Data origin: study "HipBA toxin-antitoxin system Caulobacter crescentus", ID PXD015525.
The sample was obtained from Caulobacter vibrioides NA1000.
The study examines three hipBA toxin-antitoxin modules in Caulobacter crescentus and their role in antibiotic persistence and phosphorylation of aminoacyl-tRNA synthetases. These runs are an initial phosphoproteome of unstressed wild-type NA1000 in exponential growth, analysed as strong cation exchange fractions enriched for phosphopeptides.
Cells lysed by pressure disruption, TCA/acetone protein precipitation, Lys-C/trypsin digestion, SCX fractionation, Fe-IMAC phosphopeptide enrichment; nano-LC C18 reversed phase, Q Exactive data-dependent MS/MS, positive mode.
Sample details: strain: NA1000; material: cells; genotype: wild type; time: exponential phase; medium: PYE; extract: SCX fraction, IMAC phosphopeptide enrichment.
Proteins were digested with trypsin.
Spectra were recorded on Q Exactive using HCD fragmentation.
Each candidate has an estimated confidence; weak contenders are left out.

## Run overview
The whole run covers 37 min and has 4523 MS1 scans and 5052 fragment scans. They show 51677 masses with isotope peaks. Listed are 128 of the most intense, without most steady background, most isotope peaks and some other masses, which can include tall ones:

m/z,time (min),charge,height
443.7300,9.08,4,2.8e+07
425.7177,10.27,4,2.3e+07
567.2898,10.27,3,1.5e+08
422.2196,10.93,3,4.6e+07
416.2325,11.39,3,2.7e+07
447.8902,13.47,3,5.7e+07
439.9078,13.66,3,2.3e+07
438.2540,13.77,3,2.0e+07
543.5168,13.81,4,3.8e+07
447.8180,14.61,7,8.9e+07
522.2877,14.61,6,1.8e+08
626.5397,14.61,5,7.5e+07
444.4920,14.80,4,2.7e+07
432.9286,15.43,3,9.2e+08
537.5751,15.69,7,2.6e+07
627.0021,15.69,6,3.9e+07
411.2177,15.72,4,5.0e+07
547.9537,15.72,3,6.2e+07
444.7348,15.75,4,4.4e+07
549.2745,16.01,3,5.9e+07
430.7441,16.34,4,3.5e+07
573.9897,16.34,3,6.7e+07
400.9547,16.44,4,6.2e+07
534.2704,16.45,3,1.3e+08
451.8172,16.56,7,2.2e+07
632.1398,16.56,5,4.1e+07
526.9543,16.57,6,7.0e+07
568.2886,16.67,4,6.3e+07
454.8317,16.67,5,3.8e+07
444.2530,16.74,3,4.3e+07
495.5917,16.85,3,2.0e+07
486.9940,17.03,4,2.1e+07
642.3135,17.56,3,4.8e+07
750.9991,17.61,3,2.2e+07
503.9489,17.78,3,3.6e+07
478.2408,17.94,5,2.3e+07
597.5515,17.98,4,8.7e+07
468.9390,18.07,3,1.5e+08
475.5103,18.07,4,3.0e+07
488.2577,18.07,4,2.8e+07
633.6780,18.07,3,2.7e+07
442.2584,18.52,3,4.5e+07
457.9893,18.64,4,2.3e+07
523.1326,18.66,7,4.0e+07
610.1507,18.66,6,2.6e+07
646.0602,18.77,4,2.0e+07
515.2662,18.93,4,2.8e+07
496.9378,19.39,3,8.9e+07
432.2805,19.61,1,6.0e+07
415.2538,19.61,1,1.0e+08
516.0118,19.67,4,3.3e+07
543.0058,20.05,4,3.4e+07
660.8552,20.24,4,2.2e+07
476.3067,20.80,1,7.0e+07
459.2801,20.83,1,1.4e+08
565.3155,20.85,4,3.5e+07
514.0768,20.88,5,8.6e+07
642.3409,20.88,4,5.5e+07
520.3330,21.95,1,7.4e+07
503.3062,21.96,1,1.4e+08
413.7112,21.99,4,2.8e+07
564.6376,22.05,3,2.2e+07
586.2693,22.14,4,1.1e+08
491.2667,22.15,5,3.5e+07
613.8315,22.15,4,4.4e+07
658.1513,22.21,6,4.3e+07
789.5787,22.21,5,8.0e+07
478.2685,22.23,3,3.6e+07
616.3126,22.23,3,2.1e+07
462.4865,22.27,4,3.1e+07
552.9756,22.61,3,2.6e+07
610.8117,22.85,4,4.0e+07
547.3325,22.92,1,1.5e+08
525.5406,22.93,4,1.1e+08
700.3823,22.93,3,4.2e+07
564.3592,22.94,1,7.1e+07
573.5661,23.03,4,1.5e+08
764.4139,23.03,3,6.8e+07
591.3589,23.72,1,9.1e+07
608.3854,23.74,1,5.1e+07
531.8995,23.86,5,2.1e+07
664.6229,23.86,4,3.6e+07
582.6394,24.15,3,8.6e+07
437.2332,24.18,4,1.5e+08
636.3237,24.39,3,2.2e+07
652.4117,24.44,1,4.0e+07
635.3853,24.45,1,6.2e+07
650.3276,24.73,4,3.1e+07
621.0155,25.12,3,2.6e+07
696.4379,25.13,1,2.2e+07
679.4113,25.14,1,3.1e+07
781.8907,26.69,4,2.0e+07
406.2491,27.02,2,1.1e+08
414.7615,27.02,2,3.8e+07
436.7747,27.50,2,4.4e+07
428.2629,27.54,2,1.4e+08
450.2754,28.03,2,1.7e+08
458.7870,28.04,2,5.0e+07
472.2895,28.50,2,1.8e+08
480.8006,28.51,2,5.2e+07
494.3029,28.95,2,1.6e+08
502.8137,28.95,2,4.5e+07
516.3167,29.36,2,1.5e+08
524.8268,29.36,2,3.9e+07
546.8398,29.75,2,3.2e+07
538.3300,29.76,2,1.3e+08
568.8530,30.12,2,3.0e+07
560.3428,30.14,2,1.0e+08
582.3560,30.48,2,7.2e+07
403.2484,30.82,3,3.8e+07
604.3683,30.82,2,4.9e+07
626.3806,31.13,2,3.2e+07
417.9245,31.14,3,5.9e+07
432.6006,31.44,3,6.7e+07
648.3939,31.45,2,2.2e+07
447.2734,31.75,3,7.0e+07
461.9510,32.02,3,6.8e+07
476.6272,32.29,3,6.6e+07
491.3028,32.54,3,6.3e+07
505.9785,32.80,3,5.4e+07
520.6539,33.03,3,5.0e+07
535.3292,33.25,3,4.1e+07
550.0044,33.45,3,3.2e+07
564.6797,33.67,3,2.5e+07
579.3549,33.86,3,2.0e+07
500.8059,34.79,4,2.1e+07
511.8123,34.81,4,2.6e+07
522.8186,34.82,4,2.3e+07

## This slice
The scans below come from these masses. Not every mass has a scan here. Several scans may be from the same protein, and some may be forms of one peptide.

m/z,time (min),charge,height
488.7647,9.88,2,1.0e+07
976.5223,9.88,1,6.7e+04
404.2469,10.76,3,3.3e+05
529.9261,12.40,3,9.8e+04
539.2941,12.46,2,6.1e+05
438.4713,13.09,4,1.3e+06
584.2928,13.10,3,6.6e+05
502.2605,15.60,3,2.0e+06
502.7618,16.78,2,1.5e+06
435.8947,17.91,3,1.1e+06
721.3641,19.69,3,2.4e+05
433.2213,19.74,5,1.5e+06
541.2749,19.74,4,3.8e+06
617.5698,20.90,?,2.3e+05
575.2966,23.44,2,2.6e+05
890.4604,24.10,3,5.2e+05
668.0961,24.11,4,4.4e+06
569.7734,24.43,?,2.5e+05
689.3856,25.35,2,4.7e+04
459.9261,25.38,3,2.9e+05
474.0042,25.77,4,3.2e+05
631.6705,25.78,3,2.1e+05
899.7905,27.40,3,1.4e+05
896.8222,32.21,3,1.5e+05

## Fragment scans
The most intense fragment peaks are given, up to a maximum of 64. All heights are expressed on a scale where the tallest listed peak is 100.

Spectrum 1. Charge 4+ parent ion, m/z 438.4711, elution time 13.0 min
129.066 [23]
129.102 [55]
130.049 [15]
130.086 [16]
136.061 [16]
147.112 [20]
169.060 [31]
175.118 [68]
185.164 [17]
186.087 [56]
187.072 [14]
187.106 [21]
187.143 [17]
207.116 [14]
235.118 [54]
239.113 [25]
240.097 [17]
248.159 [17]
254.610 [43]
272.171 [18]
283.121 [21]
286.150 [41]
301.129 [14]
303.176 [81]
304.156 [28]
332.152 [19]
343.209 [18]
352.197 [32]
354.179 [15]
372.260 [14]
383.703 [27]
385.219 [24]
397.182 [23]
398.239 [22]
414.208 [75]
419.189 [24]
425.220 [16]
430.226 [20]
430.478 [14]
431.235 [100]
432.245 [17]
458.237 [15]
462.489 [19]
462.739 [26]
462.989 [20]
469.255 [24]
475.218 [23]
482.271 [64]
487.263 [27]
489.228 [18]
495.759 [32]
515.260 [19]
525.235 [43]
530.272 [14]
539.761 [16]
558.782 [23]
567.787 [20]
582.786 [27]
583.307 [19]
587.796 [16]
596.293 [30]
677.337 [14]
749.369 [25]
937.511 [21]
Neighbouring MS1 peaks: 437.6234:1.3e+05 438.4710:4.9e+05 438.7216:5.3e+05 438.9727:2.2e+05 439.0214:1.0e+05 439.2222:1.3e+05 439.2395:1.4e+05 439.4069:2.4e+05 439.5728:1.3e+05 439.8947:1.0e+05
Fragment annotation:
y(1)	175.118
y(2)	303.176
y(3)	431.235
b(3)	352.197
b(4)	515.260
b(6)	749.369
b(8)²⁺	495.759
b(10)²⁺	567.787
b(11)²⁺	596.293
y(2)-NH3	286.150
y(3)-NH3	414.208
b(9)-H2O²⁺	530.272
b(10)-H2O²⁺	558.782
a(2)	187.143
a(4)	487.263
First choice: LTHYPHQLSGGEQQR
Match confidence: 99%

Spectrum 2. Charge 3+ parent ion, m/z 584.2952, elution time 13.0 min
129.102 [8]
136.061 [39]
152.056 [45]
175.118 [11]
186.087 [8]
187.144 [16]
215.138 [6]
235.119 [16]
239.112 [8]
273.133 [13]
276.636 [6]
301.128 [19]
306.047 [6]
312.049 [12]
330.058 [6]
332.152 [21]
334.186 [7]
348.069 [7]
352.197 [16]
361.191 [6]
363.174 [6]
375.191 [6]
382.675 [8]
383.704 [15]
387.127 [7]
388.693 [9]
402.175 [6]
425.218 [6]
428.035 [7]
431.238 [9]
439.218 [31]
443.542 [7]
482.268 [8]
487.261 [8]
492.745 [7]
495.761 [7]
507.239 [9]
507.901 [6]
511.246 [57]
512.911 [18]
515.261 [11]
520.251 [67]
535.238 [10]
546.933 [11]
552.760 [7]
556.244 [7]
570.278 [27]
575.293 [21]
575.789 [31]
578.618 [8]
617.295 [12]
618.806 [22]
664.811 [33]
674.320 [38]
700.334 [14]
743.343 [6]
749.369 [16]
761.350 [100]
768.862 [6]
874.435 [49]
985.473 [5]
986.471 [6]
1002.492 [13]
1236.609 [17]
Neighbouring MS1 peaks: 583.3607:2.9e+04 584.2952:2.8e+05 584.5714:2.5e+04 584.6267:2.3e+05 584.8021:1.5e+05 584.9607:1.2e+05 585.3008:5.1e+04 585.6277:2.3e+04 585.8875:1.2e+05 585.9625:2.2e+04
The same neutral mass as scan 1, in a different charge state and at about the same time. Shared peaks include that scan's b(3), b(4), b(6), b(8)²⁺, y(1) and y(3).
Fragment annotation:
y(1)	175.118
y(3)	431.238
y(5)	617.295
y(6)	674.320
y(7)	761.350
y(8)	874.435
y(9)	1002.492
y(10)²⁺	570.278
y(11)	1236.609
y(11)²⁺	618.806
y(12)²⁺	700.334
y(13)²⁺	768.862
y(13)³⁺	512.911
b(2)	215.138
b(3)	352.197
b(4)	515.261
b(6)	749.369
b(6)²⁺	375.191
b(7)²⁺	439.218
b(8)²⁺	495.761
y(7)-H2O	743.343
y(9)-NH3	985.473
y(9)-H2O²⁺	492.745
b(3)-H2O	334.186
a(2)	187.144
a(4)	487.261
parent-NH3³⁺	578.618
int. PH	235.119
int. TH	239.112
int. HY-CO	273.133
int. HY	301.128
int. PHQ	363.174
int. THY	402.175
int. HYPH	535.238
y(9)-NH3 isotope	986.471
First choice: LTHYPHQLSGGEQQR
Match confidence: 99%

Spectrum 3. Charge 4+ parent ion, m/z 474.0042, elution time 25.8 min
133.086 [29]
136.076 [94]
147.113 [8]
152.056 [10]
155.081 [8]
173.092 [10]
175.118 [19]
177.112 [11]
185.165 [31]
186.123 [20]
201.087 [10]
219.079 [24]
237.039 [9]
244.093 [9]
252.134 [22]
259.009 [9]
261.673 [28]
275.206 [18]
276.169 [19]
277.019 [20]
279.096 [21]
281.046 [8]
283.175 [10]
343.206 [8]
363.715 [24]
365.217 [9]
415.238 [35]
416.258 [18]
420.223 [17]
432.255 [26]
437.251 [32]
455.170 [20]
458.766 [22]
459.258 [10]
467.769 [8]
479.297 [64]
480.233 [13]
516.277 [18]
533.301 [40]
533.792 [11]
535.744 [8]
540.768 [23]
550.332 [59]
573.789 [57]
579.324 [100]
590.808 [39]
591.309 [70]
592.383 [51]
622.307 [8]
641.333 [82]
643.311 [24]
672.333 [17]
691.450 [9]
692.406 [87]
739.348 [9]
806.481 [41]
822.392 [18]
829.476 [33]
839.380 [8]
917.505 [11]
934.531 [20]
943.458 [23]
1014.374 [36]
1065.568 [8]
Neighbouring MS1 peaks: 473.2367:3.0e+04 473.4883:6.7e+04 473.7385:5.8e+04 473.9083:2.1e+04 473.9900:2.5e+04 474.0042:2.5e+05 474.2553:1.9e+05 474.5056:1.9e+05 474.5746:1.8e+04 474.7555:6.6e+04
Fragment annotation:
y(1)	147.113
y(2)	275.206
y(4)	479.297
y(5)	592.383
y(6)	691.450
y(7)	806.481
y(8)	934.531
y(8)²⁺	467.769
y(9)	1065.568
y(9)²⁺	533.301
y(10)²⁺	590.808
y(11)²⁺	672.333
b(2)	186.123
b(3)	283.175
b(5)	437.251
b(6)	550.332
b(9)²⁺	480.233
y(8)-NH3	917.505
y(8)-H2O²⁺	458.766
y(8)-NH3²⁺	459.258
b(3)-H2O²⁺	133.086
b(5)-NH3	420.223
b(10)-NH3²⁺	535.744
int. PPG	252.134
int. PPGL	365.217
int. PPGLYD	643.311
Y immonium	136.076
First choice: GKPPGLYDMQDVLGFKK
Match confidence: 99%

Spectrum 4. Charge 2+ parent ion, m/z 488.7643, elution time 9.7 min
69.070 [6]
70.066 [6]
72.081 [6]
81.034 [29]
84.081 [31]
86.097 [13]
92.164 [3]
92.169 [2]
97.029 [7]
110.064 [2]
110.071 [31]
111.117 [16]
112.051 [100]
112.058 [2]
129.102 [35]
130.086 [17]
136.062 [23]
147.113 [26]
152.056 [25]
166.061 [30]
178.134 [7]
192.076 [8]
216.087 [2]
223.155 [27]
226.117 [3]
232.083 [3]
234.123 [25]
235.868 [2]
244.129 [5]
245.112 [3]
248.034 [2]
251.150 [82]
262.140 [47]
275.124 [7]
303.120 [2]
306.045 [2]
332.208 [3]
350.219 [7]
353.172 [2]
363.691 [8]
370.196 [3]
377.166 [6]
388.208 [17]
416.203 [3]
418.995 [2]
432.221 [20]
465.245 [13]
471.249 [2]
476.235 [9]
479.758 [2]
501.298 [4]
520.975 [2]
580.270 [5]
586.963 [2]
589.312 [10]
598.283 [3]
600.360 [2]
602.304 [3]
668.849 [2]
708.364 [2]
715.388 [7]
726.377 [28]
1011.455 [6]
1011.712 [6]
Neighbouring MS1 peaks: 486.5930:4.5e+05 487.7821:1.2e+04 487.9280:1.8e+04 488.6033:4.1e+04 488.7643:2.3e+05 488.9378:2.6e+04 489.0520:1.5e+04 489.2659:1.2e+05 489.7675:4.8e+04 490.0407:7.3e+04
Fragment annotation:
y(1)	147.113
y(2)	262.140
y(3)	377.166
y(4)	476.235
y(5)	589.312
y(6)	726.377
y(6)²⁺	363.691
y(7)²⁺	432.221
b(2)	251.150
b(3)	388.208
b(5)	600.360
b(6)	715.388
y(1)-H2O	129.102
y(1)-NH3	130.086
y(2)-H2O	244.129
y(2)-NH3	245.112
y(6)-H2O	708.364
b(3)-H2O	370.196
a(2)	223.155
parent-H2O²⁺	479.758
int. HH	275.124
int. HLV	350.219
int. HLVD	465.245
V immonium	72.081
K-NH3 immonium	84.081
L/I immonium	86.097
H immonium	110.071
First choice: LHHLVDDK
Match confidence: 99%

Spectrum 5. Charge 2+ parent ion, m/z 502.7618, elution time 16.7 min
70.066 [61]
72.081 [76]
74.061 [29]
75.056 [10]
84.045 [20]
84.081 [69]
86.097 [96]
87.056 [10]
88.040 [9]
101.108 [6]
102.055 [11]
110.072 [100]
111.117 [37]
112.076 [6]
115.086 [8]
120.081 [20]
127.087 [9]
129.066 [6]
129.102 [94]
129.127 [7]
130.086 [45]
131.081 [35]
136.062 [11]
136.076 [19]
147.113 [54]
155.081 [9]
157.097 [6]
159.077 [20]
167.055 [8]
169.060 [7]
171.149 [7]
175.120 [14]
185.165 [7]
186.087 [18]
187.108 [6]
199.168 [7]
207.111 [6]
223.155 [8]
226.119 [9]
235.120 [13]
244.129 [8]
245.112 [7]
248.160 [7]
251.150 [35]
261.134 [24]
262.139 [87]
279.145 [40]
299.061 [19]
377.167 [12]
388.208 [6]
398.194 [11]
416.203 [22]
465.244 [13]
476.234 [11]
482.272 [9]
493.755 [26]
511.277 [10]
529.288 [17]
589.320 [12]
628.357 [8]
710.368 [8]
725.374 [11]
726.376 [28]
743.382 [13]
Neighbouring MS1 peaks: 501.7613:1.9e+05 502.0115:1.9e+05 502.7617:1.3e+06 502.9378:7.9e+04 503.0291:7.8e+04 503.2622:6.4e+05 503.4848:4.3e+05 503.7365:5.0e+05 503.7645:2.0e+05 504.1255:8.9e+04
Against scan 4, the neutral mass is about 28.00 Da heavier. Shared peaks include scan 4's y(1), y(2), y(3), y(4), y(5) and y(6). Shifted by that mass: scan 4's b(2) to 279.145, b(3) to 416.203, b(5) to 628.357, b(6) to 743.382.
Fragment annotation:
y(1)	147.113
y(2)	262.139
y(3)	377.167
y(4)	476.234
y(5)	589.320
y(6)	726.376
b(2)	279.145
b(3)	416.203
b(4)	529.288
b(5)	628.357
b(6)	743.382
y(1)-H2O	129.102
y(1)-NH3	130.086
y(2)-H2O	244.129
y(2)-NH3	245.112
b(2)-H2O	261.134
b(3)-H2O	398.194
b(4)-H2O	511.277
b(6)-H2O	725.374
a(2)	251.150
a(3)	388.208
parent-H2O²⁺	493.755
int. HLVD	465.244
V immonium	72.081
K-NH3 immonium	84.081
L/I immonium	86.097
D immonium	88.040
K immonium	101.108
H immonium	110.072
First choice: (fo)-LHHLVDDK
Match confidence: 75%

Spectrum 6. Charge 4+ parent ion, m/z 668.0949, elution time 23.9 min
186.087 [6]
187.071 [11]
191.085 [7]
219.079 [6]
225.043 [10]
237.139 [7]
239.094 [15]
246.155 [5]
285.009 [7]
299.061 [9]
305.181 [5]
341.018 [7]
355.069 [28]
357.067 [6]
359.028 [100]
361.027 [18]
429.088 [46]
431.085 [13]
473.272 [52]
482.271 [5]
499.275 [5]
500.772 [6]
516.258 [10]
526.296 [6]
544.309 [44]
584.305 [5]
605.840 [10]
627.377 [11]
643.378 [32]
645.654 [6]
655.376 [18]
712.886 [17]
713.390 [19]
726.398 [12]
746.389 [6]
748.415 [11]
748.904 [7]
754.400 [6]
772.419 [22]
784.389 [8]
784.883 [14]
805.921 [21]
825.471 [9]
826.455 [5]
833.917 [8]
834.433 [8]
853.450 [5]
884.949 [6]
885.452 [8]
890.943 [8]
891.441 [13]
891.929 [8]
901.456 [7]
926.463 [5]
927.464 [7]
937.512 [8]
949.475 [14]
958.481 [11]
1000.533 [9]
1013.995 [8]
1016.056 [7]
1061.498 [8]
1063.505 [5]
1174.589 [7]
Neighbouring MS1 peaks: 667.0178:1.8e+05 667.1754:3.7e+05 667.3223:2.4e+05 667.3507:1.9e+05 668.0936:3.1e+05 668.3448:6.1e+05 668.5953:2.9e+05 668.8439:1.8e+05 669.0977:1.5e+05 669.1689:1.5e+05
Fragment annotation:
y(3)	305.181
y(5)	473.272
y(5)²⁺	237.139
y(6)	544.309
y(7)	643.378
y(8)	772.419
y(9)	901.456
y(10)	958.481
b(4)	499.275
b(5)	627.377
b(8)	1000.533
b(8)²⁺	500.772
b(10)²⁺	605.840
b(11)²⁺	655.376
b(12)²⁺	712.886
b(14)²⁺	805.921
b(16)²⁺	884.949
b(17)²⁺	949.475
b(18)²⁺	1013.995
y(6)-H2O	526.296
b(22)-NH3²⁺	1174.589
int. DA	187.071
int. PEFPL	584.305
b(12)²⁺ isotope	713.390
b(16)²⁺ isotope	885.452
First choice: WRGVKPEFPLVDADTGEEVAPAGTK
Match confidence: 99%

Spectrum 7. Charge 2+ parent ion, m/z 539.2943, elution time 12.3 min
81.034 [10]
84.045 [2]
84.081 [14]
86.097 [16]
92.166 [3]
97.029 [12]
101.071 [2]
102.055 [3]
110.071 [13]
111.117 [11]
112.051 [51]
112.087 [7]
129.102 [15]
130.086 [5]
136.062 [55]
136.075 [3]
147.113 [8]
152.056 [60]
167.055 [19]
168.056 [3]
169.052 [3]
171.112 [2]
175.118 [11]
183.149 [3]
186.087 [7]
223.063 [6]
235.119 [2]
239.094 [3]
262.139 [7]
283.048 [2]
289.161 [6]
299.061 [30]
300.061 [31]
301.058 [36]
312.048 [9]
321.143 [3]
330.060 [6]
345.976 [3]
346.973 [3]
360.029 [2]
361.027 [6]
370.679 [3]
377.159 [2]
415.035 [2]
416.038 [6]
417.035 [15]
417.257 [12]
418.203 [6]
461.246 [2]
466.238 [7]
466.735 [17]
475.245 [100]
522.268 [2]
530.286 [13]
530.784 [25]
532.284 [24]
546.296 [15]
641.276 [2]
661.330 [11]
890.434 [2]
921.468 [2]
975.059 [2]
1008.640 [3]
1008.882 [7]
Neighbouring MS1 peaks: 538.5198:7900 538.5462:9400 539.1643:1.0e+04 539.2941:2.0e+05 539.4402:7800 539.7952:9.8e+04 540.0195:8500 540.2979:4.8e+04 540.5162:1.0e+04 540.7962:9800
Fragment annotation:
y(1)	147.113
y(4)	546.296
y(7)	921.468
y(7)²⁺	461.246
b(3)	417.257
b(4)	532.284
b(5)	661.330
b(7)²⁺	466.238
y(1)-H2O	129.102
y(1)-NH3	130.086
parent-H2O²⁺	530.286
parent-NH3²⁺	530.784
E-H2O immonium	84.045
K-NH3 immonium	84.081
L/I immonium	86.097
E immonium	102.055
R-NH3 immonium	112.087
First choice: RLFDENRK
Match confidence: 95%

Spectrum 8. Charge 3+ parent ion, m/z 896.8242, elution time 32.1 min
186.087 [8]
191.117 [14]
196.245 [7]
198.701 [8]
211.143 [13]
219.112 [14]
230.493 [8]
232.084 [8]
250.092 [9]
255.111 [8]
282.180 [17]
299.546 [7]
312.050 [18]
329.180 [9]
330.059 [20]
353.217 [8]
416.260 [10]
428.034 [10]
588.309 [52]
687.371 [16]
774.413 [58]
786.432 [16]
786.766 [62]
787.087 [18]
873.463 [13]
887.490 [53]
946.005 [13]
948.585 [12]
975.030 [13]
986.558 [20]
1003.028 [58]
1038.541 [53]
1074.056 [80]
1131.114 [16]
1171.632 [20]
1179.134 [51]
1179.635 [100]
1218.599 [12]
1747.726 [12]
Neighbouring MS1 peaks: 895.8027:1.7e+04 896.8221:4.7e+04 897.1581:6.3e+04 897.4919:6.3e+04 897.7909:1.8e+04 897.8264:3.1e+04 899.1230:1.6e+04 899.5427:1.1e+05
Fragment annotation:
y(16)²⁺	946.005
y(18)²⁺	1003.028
y(19)²⁺	1038.541
y(20)²⁺	1074.056
y(22)²⁺	1179.134
b(2)	219.112
a(2)	191.117
int. AGG	186.087
int. PLA	282.180
int. PLAA	353.217
y(22)²⁺ isotope	1179.635
First choice: AFLPLAAGGFSPIAQETVFPERLTR
Match confidence: 90%
Probable second peptide in the scan: SQIANFGEEAAVSDVGQVLSVGDGIAR, charge 3, m/z 897.12; its peaks: b(3) 329.180, y(4) 416.260, y(6) 588.309, y(8) 774.413, y(9) 887.490, y(10) 986.558

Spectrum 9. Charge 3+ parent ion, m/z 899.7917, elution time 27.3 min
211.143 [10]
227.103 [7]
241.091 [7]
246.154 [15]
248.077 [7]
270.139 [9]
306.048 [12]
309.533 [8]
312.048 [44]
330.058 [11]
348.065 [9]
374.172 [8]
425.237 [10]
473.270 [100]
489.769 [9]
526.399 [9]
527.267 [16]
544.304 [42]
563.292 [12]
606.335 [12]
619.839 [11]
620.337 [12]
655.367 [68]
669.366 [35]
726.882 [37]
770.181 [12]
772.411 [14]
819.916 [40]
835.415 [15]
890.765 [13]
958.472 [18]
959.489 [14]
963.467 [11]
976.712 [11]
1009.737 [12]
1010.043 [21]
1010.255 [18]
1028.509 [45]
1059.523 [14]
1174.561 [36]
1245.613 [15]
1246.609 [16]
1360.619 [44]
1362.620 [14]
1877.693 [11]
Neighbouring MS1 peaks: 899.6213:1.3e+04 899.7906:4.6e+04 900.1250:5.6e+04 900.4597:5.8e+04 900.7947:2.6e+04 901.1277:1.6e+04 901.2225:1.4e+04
Compared with scan 6, this peptide measures about 28.00 Da heavier. Recurring here: that scan's y(5), y(6), y(8) and y(10). Shifted by that mass, divided by the ion's charge: scan 6's b(4) to 527.267, b(5) to 655.367, b(10)²⁺ to 619.839, b(11)²⁺ to 669.366, b(12)²⁺ to 726.882.
Fragment annotation:
y(5)	473.270
y(6)	544.304
y(8)	772.411
y(10)	958.472
y(11)	1059.523
y(12)	1174.561
y(13)	1245.613
y(14)	1360.619
y(17)²⁺	835.415
b(4)	527.267
b(5)	655.367
b(9)²⁺	563.292
b(10)²⁺	619.839
b(11)²⁺	669.366
b(12)²⁺	726.882
b(14)²⁺	819.916
b(17)²⁺	963.467
int. PL	211.143
int. PE	227.103
int. PEF	374.172
int. PLVD	425.237
b(10)²⁺ isotope	620.337
y(13) isotope	1246.609
First choice: (fo)-WRGVKPEFPLVDADTGEEVAPAGTK
Match confidence: 80%

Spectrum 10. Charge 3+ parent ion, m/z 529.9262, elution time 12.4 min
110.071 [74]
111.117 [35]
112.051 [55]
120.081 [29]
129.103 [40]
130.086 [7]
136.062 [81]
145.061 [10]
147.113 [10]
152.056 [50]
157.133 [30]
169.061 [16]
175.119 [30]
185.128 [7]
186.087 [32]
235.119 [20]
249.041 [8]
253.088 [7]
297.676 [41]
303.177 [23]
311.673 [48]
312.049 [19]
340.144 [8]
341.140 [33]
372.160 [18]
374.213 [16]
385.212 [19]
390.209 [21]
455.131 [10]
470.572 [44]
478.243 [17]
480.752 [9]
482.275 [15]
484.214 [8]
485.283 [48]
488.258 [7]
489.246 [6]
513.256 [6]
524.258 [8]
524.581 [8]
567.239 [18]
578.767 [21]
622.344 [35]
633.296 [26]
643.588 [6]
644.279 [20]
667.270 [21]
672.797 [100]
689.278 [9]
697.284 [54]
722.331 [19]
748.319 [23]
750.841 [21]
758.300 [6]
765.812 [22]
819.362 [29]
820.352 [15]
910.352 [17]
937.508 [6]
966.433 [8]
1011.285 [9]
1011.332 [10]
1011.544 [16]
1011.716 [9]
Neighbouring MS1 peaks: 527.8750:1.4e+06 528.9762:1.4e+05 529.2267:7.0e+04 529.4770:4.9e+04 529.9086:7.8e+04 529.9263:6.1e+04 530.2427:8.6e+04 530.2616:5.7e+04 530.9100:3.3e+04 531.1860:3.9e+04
Fragment annotation:
y(1)	175.119
y(4)	390.209
y(6)	633.296
y(7)	748.319
y(8)	819.362
y(9)	966.433
b(5)	485.283
b(6)	622.344
b(6)²⁺	311.673
b(7)²⁺	385.212
b(9)²⁺	478.243
b(2)-NH3²⁺	120.081
parent-NH3³⁺	524.258
H immonium	110.071
First choice: RVTAGHFADNEASGR
Match confidence: 99%

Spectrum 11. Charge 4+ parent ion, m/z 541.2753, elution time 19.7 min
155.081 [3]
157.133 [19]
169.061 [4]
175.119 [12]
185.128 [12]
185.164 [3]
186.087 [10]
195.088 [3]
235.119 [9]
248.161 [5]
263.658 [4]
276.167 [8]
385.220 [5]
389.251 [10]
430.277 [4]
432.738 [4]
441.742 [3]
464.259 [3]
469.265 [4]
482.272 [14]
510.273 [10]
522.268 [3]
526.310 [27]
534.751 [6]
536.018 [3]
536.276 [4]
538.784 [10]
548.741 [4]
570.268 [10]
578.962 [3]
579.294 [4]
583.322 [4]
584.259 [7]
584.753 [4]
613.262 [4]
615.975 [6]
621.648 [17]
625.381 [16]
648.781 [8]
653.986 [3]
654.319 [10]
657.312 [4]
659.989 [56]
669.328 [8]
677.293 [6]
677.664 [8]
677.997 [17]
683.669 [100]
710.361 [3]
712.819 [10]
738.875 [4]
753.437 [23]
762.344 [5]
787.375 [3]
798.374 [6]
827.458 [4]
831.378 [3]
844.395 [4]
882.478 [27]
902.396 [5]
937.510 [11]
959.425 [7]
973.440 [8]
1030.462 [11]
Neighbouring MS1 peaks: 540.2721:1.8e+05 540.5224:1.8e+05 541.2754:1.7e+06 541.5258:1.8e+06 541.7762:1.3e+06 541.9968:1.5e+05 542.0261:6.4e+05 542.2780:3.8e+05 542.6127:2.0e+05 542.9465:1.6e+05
Fragment annotation:
y(1)	175.119
y(2)	276.167
y(3)	389.251
y(4)	526.310
y(4)²⁺	263.658
y(5)	625.381
y(6)	753.437
y(7)	882.478
y(7)²⁺	441.742
y(8)²⁺	510.273
y(9)²⁺	538.784
y(14)³⁺	578.962
y(15)³⁺	621.648
y(16)³⁺	659.989
y(17)³⁺	683.669
b(2)	185.128
y(7)-H2O²⁺	432.738
a(2)	157.133
int. GH	195.088
y(14)³⁺ isotope	579.294
First choice: IADQLREMEGHEQVHLTR
Match confidence: 99%

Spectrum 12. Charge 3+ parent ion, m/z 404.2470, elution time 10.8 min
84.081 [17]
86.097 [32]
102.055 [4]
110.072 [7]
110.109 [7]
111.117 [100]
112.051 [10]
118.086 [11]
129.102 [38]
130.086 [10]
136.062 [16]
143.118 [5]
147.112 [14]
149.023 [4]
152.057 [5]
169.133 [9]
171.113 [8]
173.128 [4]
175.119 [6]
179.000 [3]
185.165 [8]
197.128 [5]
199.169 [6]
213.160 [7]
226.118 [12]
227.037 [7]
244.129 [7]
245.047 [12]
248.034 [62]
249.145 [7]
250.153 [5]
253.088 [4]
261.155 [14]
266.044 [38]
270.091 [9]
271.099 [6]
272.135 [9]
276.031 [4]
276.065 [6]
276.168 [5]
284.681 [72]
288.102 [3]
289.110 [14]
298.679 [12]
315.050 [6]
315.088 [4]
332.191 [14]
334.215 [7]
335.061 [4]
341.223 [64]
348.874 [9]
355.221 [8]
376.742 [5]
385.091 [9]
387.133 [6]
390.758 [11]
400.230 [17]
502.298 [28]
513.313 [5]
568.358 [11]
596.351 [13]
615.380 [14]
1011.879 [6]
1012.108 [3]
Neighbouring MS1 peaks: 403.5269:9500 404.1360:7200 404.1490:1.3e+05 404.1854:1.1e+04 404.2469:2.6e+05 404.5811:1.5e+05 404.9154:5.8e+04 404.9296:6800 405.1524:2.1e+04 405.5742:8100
Fragment annotation:
y(1)	147.112
y(2)	261.155
y(3)	332.191
y(5)	502.298
y(6)	615.380
b(2)	272.135
b(3)	400.230
b(4)²⁺	249.145
b(5)	596.351
b(5)²⁺	298.679
b(6)²⁺	355.221
y(1)-H2O	129.102
y(1)-NH3	130.086
y(2)-NH3	244.129
a(5)	568.358
K-NH3 immonium	84.081
L/I immonium	86.097
First choice: RDKPVIVAANK
Match confidence: 99%

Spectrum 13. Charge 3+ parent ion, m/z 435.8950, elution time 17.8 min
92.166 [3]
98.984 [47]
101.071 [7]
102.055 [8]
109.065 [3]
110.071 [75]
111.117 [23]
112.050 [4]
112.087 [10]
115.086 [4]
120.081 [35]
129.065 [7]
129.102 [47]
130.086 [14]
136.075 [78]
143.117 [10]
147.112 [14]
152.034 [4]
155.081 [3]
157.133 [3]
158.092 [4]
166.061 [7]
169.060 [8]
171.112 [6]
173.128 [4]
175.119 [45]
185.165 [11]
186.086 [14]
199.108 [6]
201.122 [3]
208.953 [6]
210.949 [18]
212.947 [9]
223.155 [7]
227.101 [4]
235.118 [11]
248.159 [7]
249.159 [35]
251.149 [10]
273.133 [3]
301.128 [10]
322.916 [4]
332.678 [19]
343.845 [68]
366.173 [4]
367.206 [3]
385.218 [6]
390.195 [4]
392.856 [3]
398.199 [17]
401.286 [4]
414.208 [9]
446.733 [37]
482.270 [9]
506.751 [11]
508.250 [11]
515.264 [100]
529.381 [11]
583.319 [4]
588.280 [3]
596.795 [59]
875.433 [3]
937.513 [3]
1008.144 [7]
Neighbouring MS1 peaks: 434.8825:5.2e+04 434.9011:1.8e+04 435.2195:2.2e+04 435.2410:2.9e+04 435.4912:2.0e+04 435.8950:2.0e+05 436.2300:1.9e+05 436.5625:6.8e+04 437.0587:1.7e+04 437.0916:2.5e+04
Fragment annotation:
y(1)	175.119
y(4)	508.250
y(5)²⁺	332.678
y(6)²⁺	390.195
y(7)²⁺	446.733
y(8)²⁺	515.264
y(8)³⁺	343.845
y(9)²⁺	596.795
y(9)³⁺	398.199
b(3)	414.208
y(1)-NH3	158.092
y(7)-NH3	875.433
y(8)-NH3²⁺	506.751
y(9)-NH3²⁺	588.280
a(2)	249.159
int. HL-CO	223.155
int. HL	251.149
int. YH-CO	273.133
int. YH	301.128
int. HLD	366.173
int. LDR	385.218
E immonium	102.055
H immonium	110.071
R-NH3 immonium	112.087
F immonium	120.081
Y immonium	136.075
First choice: IYHLDRGFER
Match confidence: 99%

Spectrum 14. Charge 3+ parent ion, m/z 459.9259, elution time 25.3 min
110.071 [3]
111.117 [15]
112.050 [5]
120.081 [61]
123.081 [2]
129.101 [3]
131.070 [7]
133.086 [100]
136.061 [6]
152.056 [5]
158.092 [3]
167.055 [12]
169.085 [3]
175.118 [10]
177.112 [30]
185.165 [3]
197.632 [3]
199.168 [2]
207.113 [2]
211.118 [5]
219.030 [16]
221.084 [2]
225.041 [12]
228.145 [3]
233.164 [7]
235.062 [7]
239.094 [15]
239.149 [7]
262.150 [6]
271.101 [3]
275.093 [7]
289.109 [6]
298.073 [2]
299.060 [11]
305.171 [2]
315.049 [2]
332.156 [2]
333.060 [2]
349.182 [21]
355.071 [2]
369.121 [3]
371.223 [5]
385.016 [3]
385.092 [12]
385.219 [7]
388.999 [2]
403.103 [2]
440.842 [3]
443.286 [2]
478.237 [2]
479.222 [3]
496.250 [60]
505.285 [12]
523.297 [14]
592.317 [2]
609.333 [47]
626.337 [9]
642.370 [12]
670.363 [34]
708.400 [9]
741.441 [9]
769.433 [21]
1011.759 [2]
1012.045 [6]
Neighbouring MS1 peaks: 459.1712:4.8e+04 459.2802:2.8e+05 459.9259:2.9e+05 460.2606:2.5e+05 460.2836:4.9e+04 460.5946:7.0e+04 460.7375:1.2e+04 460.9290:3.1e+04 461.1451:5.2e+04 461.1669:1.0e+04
Fragment annotation:
y(1)	175.118
y(2)	262.150
y(3)	349.182
y(4)	496.250
y(5)	609.333
y(5)²⁺	305.171
y(6)	708.400
b(2)	228.145
b(5)	523.297
b(6)	670.363
b(7)	769.433
b(7)²⁺	385.219
y(1)-NH3	158.092
y(3)-NH3	332.156
y(4)-H2O	478.237
y(4)-NH3	479.222
b(2)-NH3	211.118
b(5)-H2O	505.285
a(6)	642.370
a(7)	741.441
F immonium	120.081
First choice: ARPPTFVLFSSR
Match confidence: 99%

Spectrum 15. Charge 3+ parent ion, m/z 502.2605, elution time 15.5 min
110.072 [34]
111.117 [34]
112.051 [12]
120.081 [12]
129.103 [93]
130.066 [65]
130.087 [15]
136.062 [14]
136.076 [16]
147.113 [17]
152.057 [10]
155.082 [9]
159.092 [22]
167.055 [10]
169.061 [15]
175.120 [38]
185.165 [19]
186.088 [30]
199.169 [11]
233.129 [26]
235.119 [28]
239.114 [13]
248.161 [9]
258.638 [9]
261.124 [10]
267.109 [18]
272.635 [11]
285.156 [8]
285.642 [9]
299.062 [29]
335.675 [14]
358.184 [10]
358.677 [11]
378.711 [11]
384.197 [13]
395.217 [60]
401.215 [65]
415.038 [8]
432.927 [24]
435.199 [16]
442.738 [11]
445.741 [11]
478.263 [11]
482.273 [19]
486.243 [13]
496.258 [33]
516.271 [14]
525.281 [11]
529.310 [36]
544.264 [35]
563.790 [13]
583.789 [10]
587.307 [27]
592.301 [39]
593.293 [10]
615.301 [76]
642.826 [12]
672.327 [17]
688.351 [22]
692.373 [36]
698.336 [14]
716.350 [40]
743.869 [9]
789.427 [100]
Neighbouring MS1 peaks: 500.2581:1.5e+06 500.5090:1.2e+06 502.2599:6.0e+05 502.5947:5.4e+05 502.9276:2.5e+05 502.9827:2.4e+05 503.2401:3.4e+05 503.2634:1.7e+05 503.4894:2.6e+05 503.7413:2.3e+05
Fragment annotation:
y(1)	175.120
y(3)	401.215
y(4)	529.310
y(5)	692.373
y(6)	789.427
y(6)²⁺	395.217
y(7)²⁺	445.741
b(4)	358.184
b(5)	544.264
b(5)²⁺	272.635
b(6)	615.301
b(7)	716.350
b(7)²⁺	358.677
b(7)-H2O	698.336
b(11)-H2O²⁺	592.301
a(5)	516.271
a(6)	587.307
a(7)	688.351
parent-H2O³⁺	496.258
int. PY-CO	233.129
int. PY	261.124
Y immonium	136.076
W immonium	159.092
First choice: RSGGWATPYKPER
Match confidence: 99%

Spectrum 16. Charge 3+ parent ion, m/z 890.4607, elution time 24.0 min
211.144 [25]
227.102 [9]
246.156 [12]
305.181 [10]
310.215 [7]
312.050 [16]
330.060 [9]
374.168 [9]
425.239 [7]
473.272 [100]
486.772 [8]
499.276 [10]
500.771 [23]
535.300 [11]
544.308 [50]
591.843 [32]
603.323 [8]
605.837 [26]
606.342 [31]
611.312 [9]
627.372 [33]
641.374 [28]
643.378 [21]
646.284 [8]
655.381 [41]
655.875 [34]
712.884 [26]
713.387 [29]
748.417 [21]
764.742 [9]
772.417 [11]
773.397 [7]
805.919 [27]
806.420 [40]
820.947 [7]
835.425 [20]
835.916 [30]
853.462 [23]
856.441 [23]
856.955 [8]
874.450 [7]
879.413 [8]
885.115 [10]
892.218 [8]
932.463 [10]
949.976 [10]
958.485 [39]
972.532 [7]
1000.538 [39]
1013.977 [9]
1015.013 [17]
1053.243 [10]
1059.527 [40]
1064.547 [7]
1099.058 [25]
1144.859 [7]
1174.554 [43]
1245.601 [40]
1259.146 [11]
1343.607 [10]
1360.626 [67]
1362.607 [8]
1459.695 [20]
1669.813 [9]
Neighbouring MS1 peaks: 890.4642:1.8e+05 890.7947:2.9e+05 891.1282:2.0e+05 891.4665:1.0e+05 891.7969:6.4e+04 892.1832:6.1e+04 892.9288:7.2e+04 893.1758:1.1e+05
The same neutral mass as scan 6, in a different charge state and at about the same time. The peaks in common include scan 6's b(14)²⁺, b(18)²⁺, y(3), y(5), y(6), y(7), y(8) and y(10).
Fragment annotation:
y(3)	305.181
y(5)	473.272
y(6)	544.308
y(7)	643.378
y(8)	772.417
y(10)	958.485
y(11)	1059.527
y(12)	1174.554
y(13)	1245.601
y(14)	1360.626
y(15)	1459.695
y(17)	1669.813
y(17)²⁺	835.425
b(4)	499.276
b(5)	627.372
b(7)	853.462
b(8)	1000.538
b(8)²⁺	500.771
b(10)²⁺	605.837
b(11)²⁺	655.381
b(12)²⁺	712.884
b(13)²⁺	748.417
b(14)²⁺	805.919
b(15)²⁺	856.441
b(18)²⁺	1013.977
b(20)²⁺	1099.058
y(14)-NH3	1343.607
int. PL	211.144
int. PE	227.102
int. PEF	374.168
int. PLVD	425.239
b(10)²⁺ isotope	606.342
b(12)²⁺ isotope	713.387
b(14)²⁺ isotope	806.420
First choice: WRGVKPEFPLVDADTGEEVAPAGTK
Match confidence: 99%

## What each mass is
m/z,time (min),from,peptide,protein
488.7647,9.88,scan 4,LHHLVDDK,rpoB
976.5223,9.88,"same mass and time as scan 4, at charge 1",LHHLVDDK,rpoB
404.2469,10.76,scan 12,RDKPVIVAANK,der
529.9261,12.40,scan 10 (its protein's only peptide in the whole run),RVTAGHFADNEASGR,"Acetyltransferase, GNAT family (A0A0H3C512) (rests on one peptide)"
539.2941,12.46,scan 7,RLFDENRK,rpoB
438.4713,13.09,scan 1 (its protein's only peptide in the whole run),LTHYPHQLSGGEQQR,ABC transporter ATP-binding protein (A0A0H3CAF2) (rests on one peptide)
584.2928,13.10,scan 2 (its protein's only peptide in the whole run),LTHYPHQLSGGEQQR,ABC transporter ATP-binding protein (A0A0H3CAF2) (rests on one peptide)
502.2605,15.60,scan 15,RSGGWATPYKPER,rpoB
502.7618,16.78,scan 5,(fo)-LHHLVDDK (uncertain),"rpoB, if the peptide is right"
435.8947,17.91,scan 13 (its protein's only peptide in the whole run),IYHLDRGFER,murA (rests on one peptide)
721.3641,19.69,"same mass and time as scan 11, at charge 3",IADQLREMEGHEQVHLTR,coq7
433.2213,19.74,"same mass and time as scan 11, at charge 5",IADQLREMEGHEQVHLTR,coq7
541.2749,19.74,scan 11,IADQLREMEGHEQVHLTR,coq7
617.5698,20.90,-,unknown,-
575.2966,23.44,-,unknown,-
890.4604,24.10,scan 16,WRGVKPEFPLVDADTGEEVAPAGTK,rpoB
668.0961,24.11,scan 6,WRGVKPEFPLVDADTGEEVAPAGTK,rpoB
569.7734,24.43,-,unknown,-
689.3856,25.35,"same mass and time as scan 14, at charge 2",ARPPTFVLFSSR,der
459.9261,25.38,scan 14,ARPPTFVLFSSR,der
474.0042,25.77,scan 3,GKPPGLYDMQDVLGFKK,dapB
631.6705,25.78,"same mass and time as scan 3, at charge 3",GKPPGLYDMQDVLGFKK,dapB
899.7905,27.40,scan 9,(fo)-WRGVKPEFPLVDADTGEEVAPAGTK (uncertain),"rpoB, if the peptide is right"
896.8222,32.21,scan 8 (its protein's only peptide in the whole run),AFLPLAAGGFSPIAQETVFPERLTR,glsA (rests on one peptide)

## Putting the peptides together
- Scans 4, 6, 7, 15 and 16: 4 peptides of DNA-directed RNA polymerase subunit beta (rpoB, B8GZW7). These scans cover residues 239-276, 1034-1041 and 1249-1256 of its 1356 residues. Scans 5 and 9 may belong here too.
- Scans 12 and 14: 2 peptides of GTPase Der (der, A0A0H3CA55). These scans cover residues 110-120 and 393-404 of its 588 residues.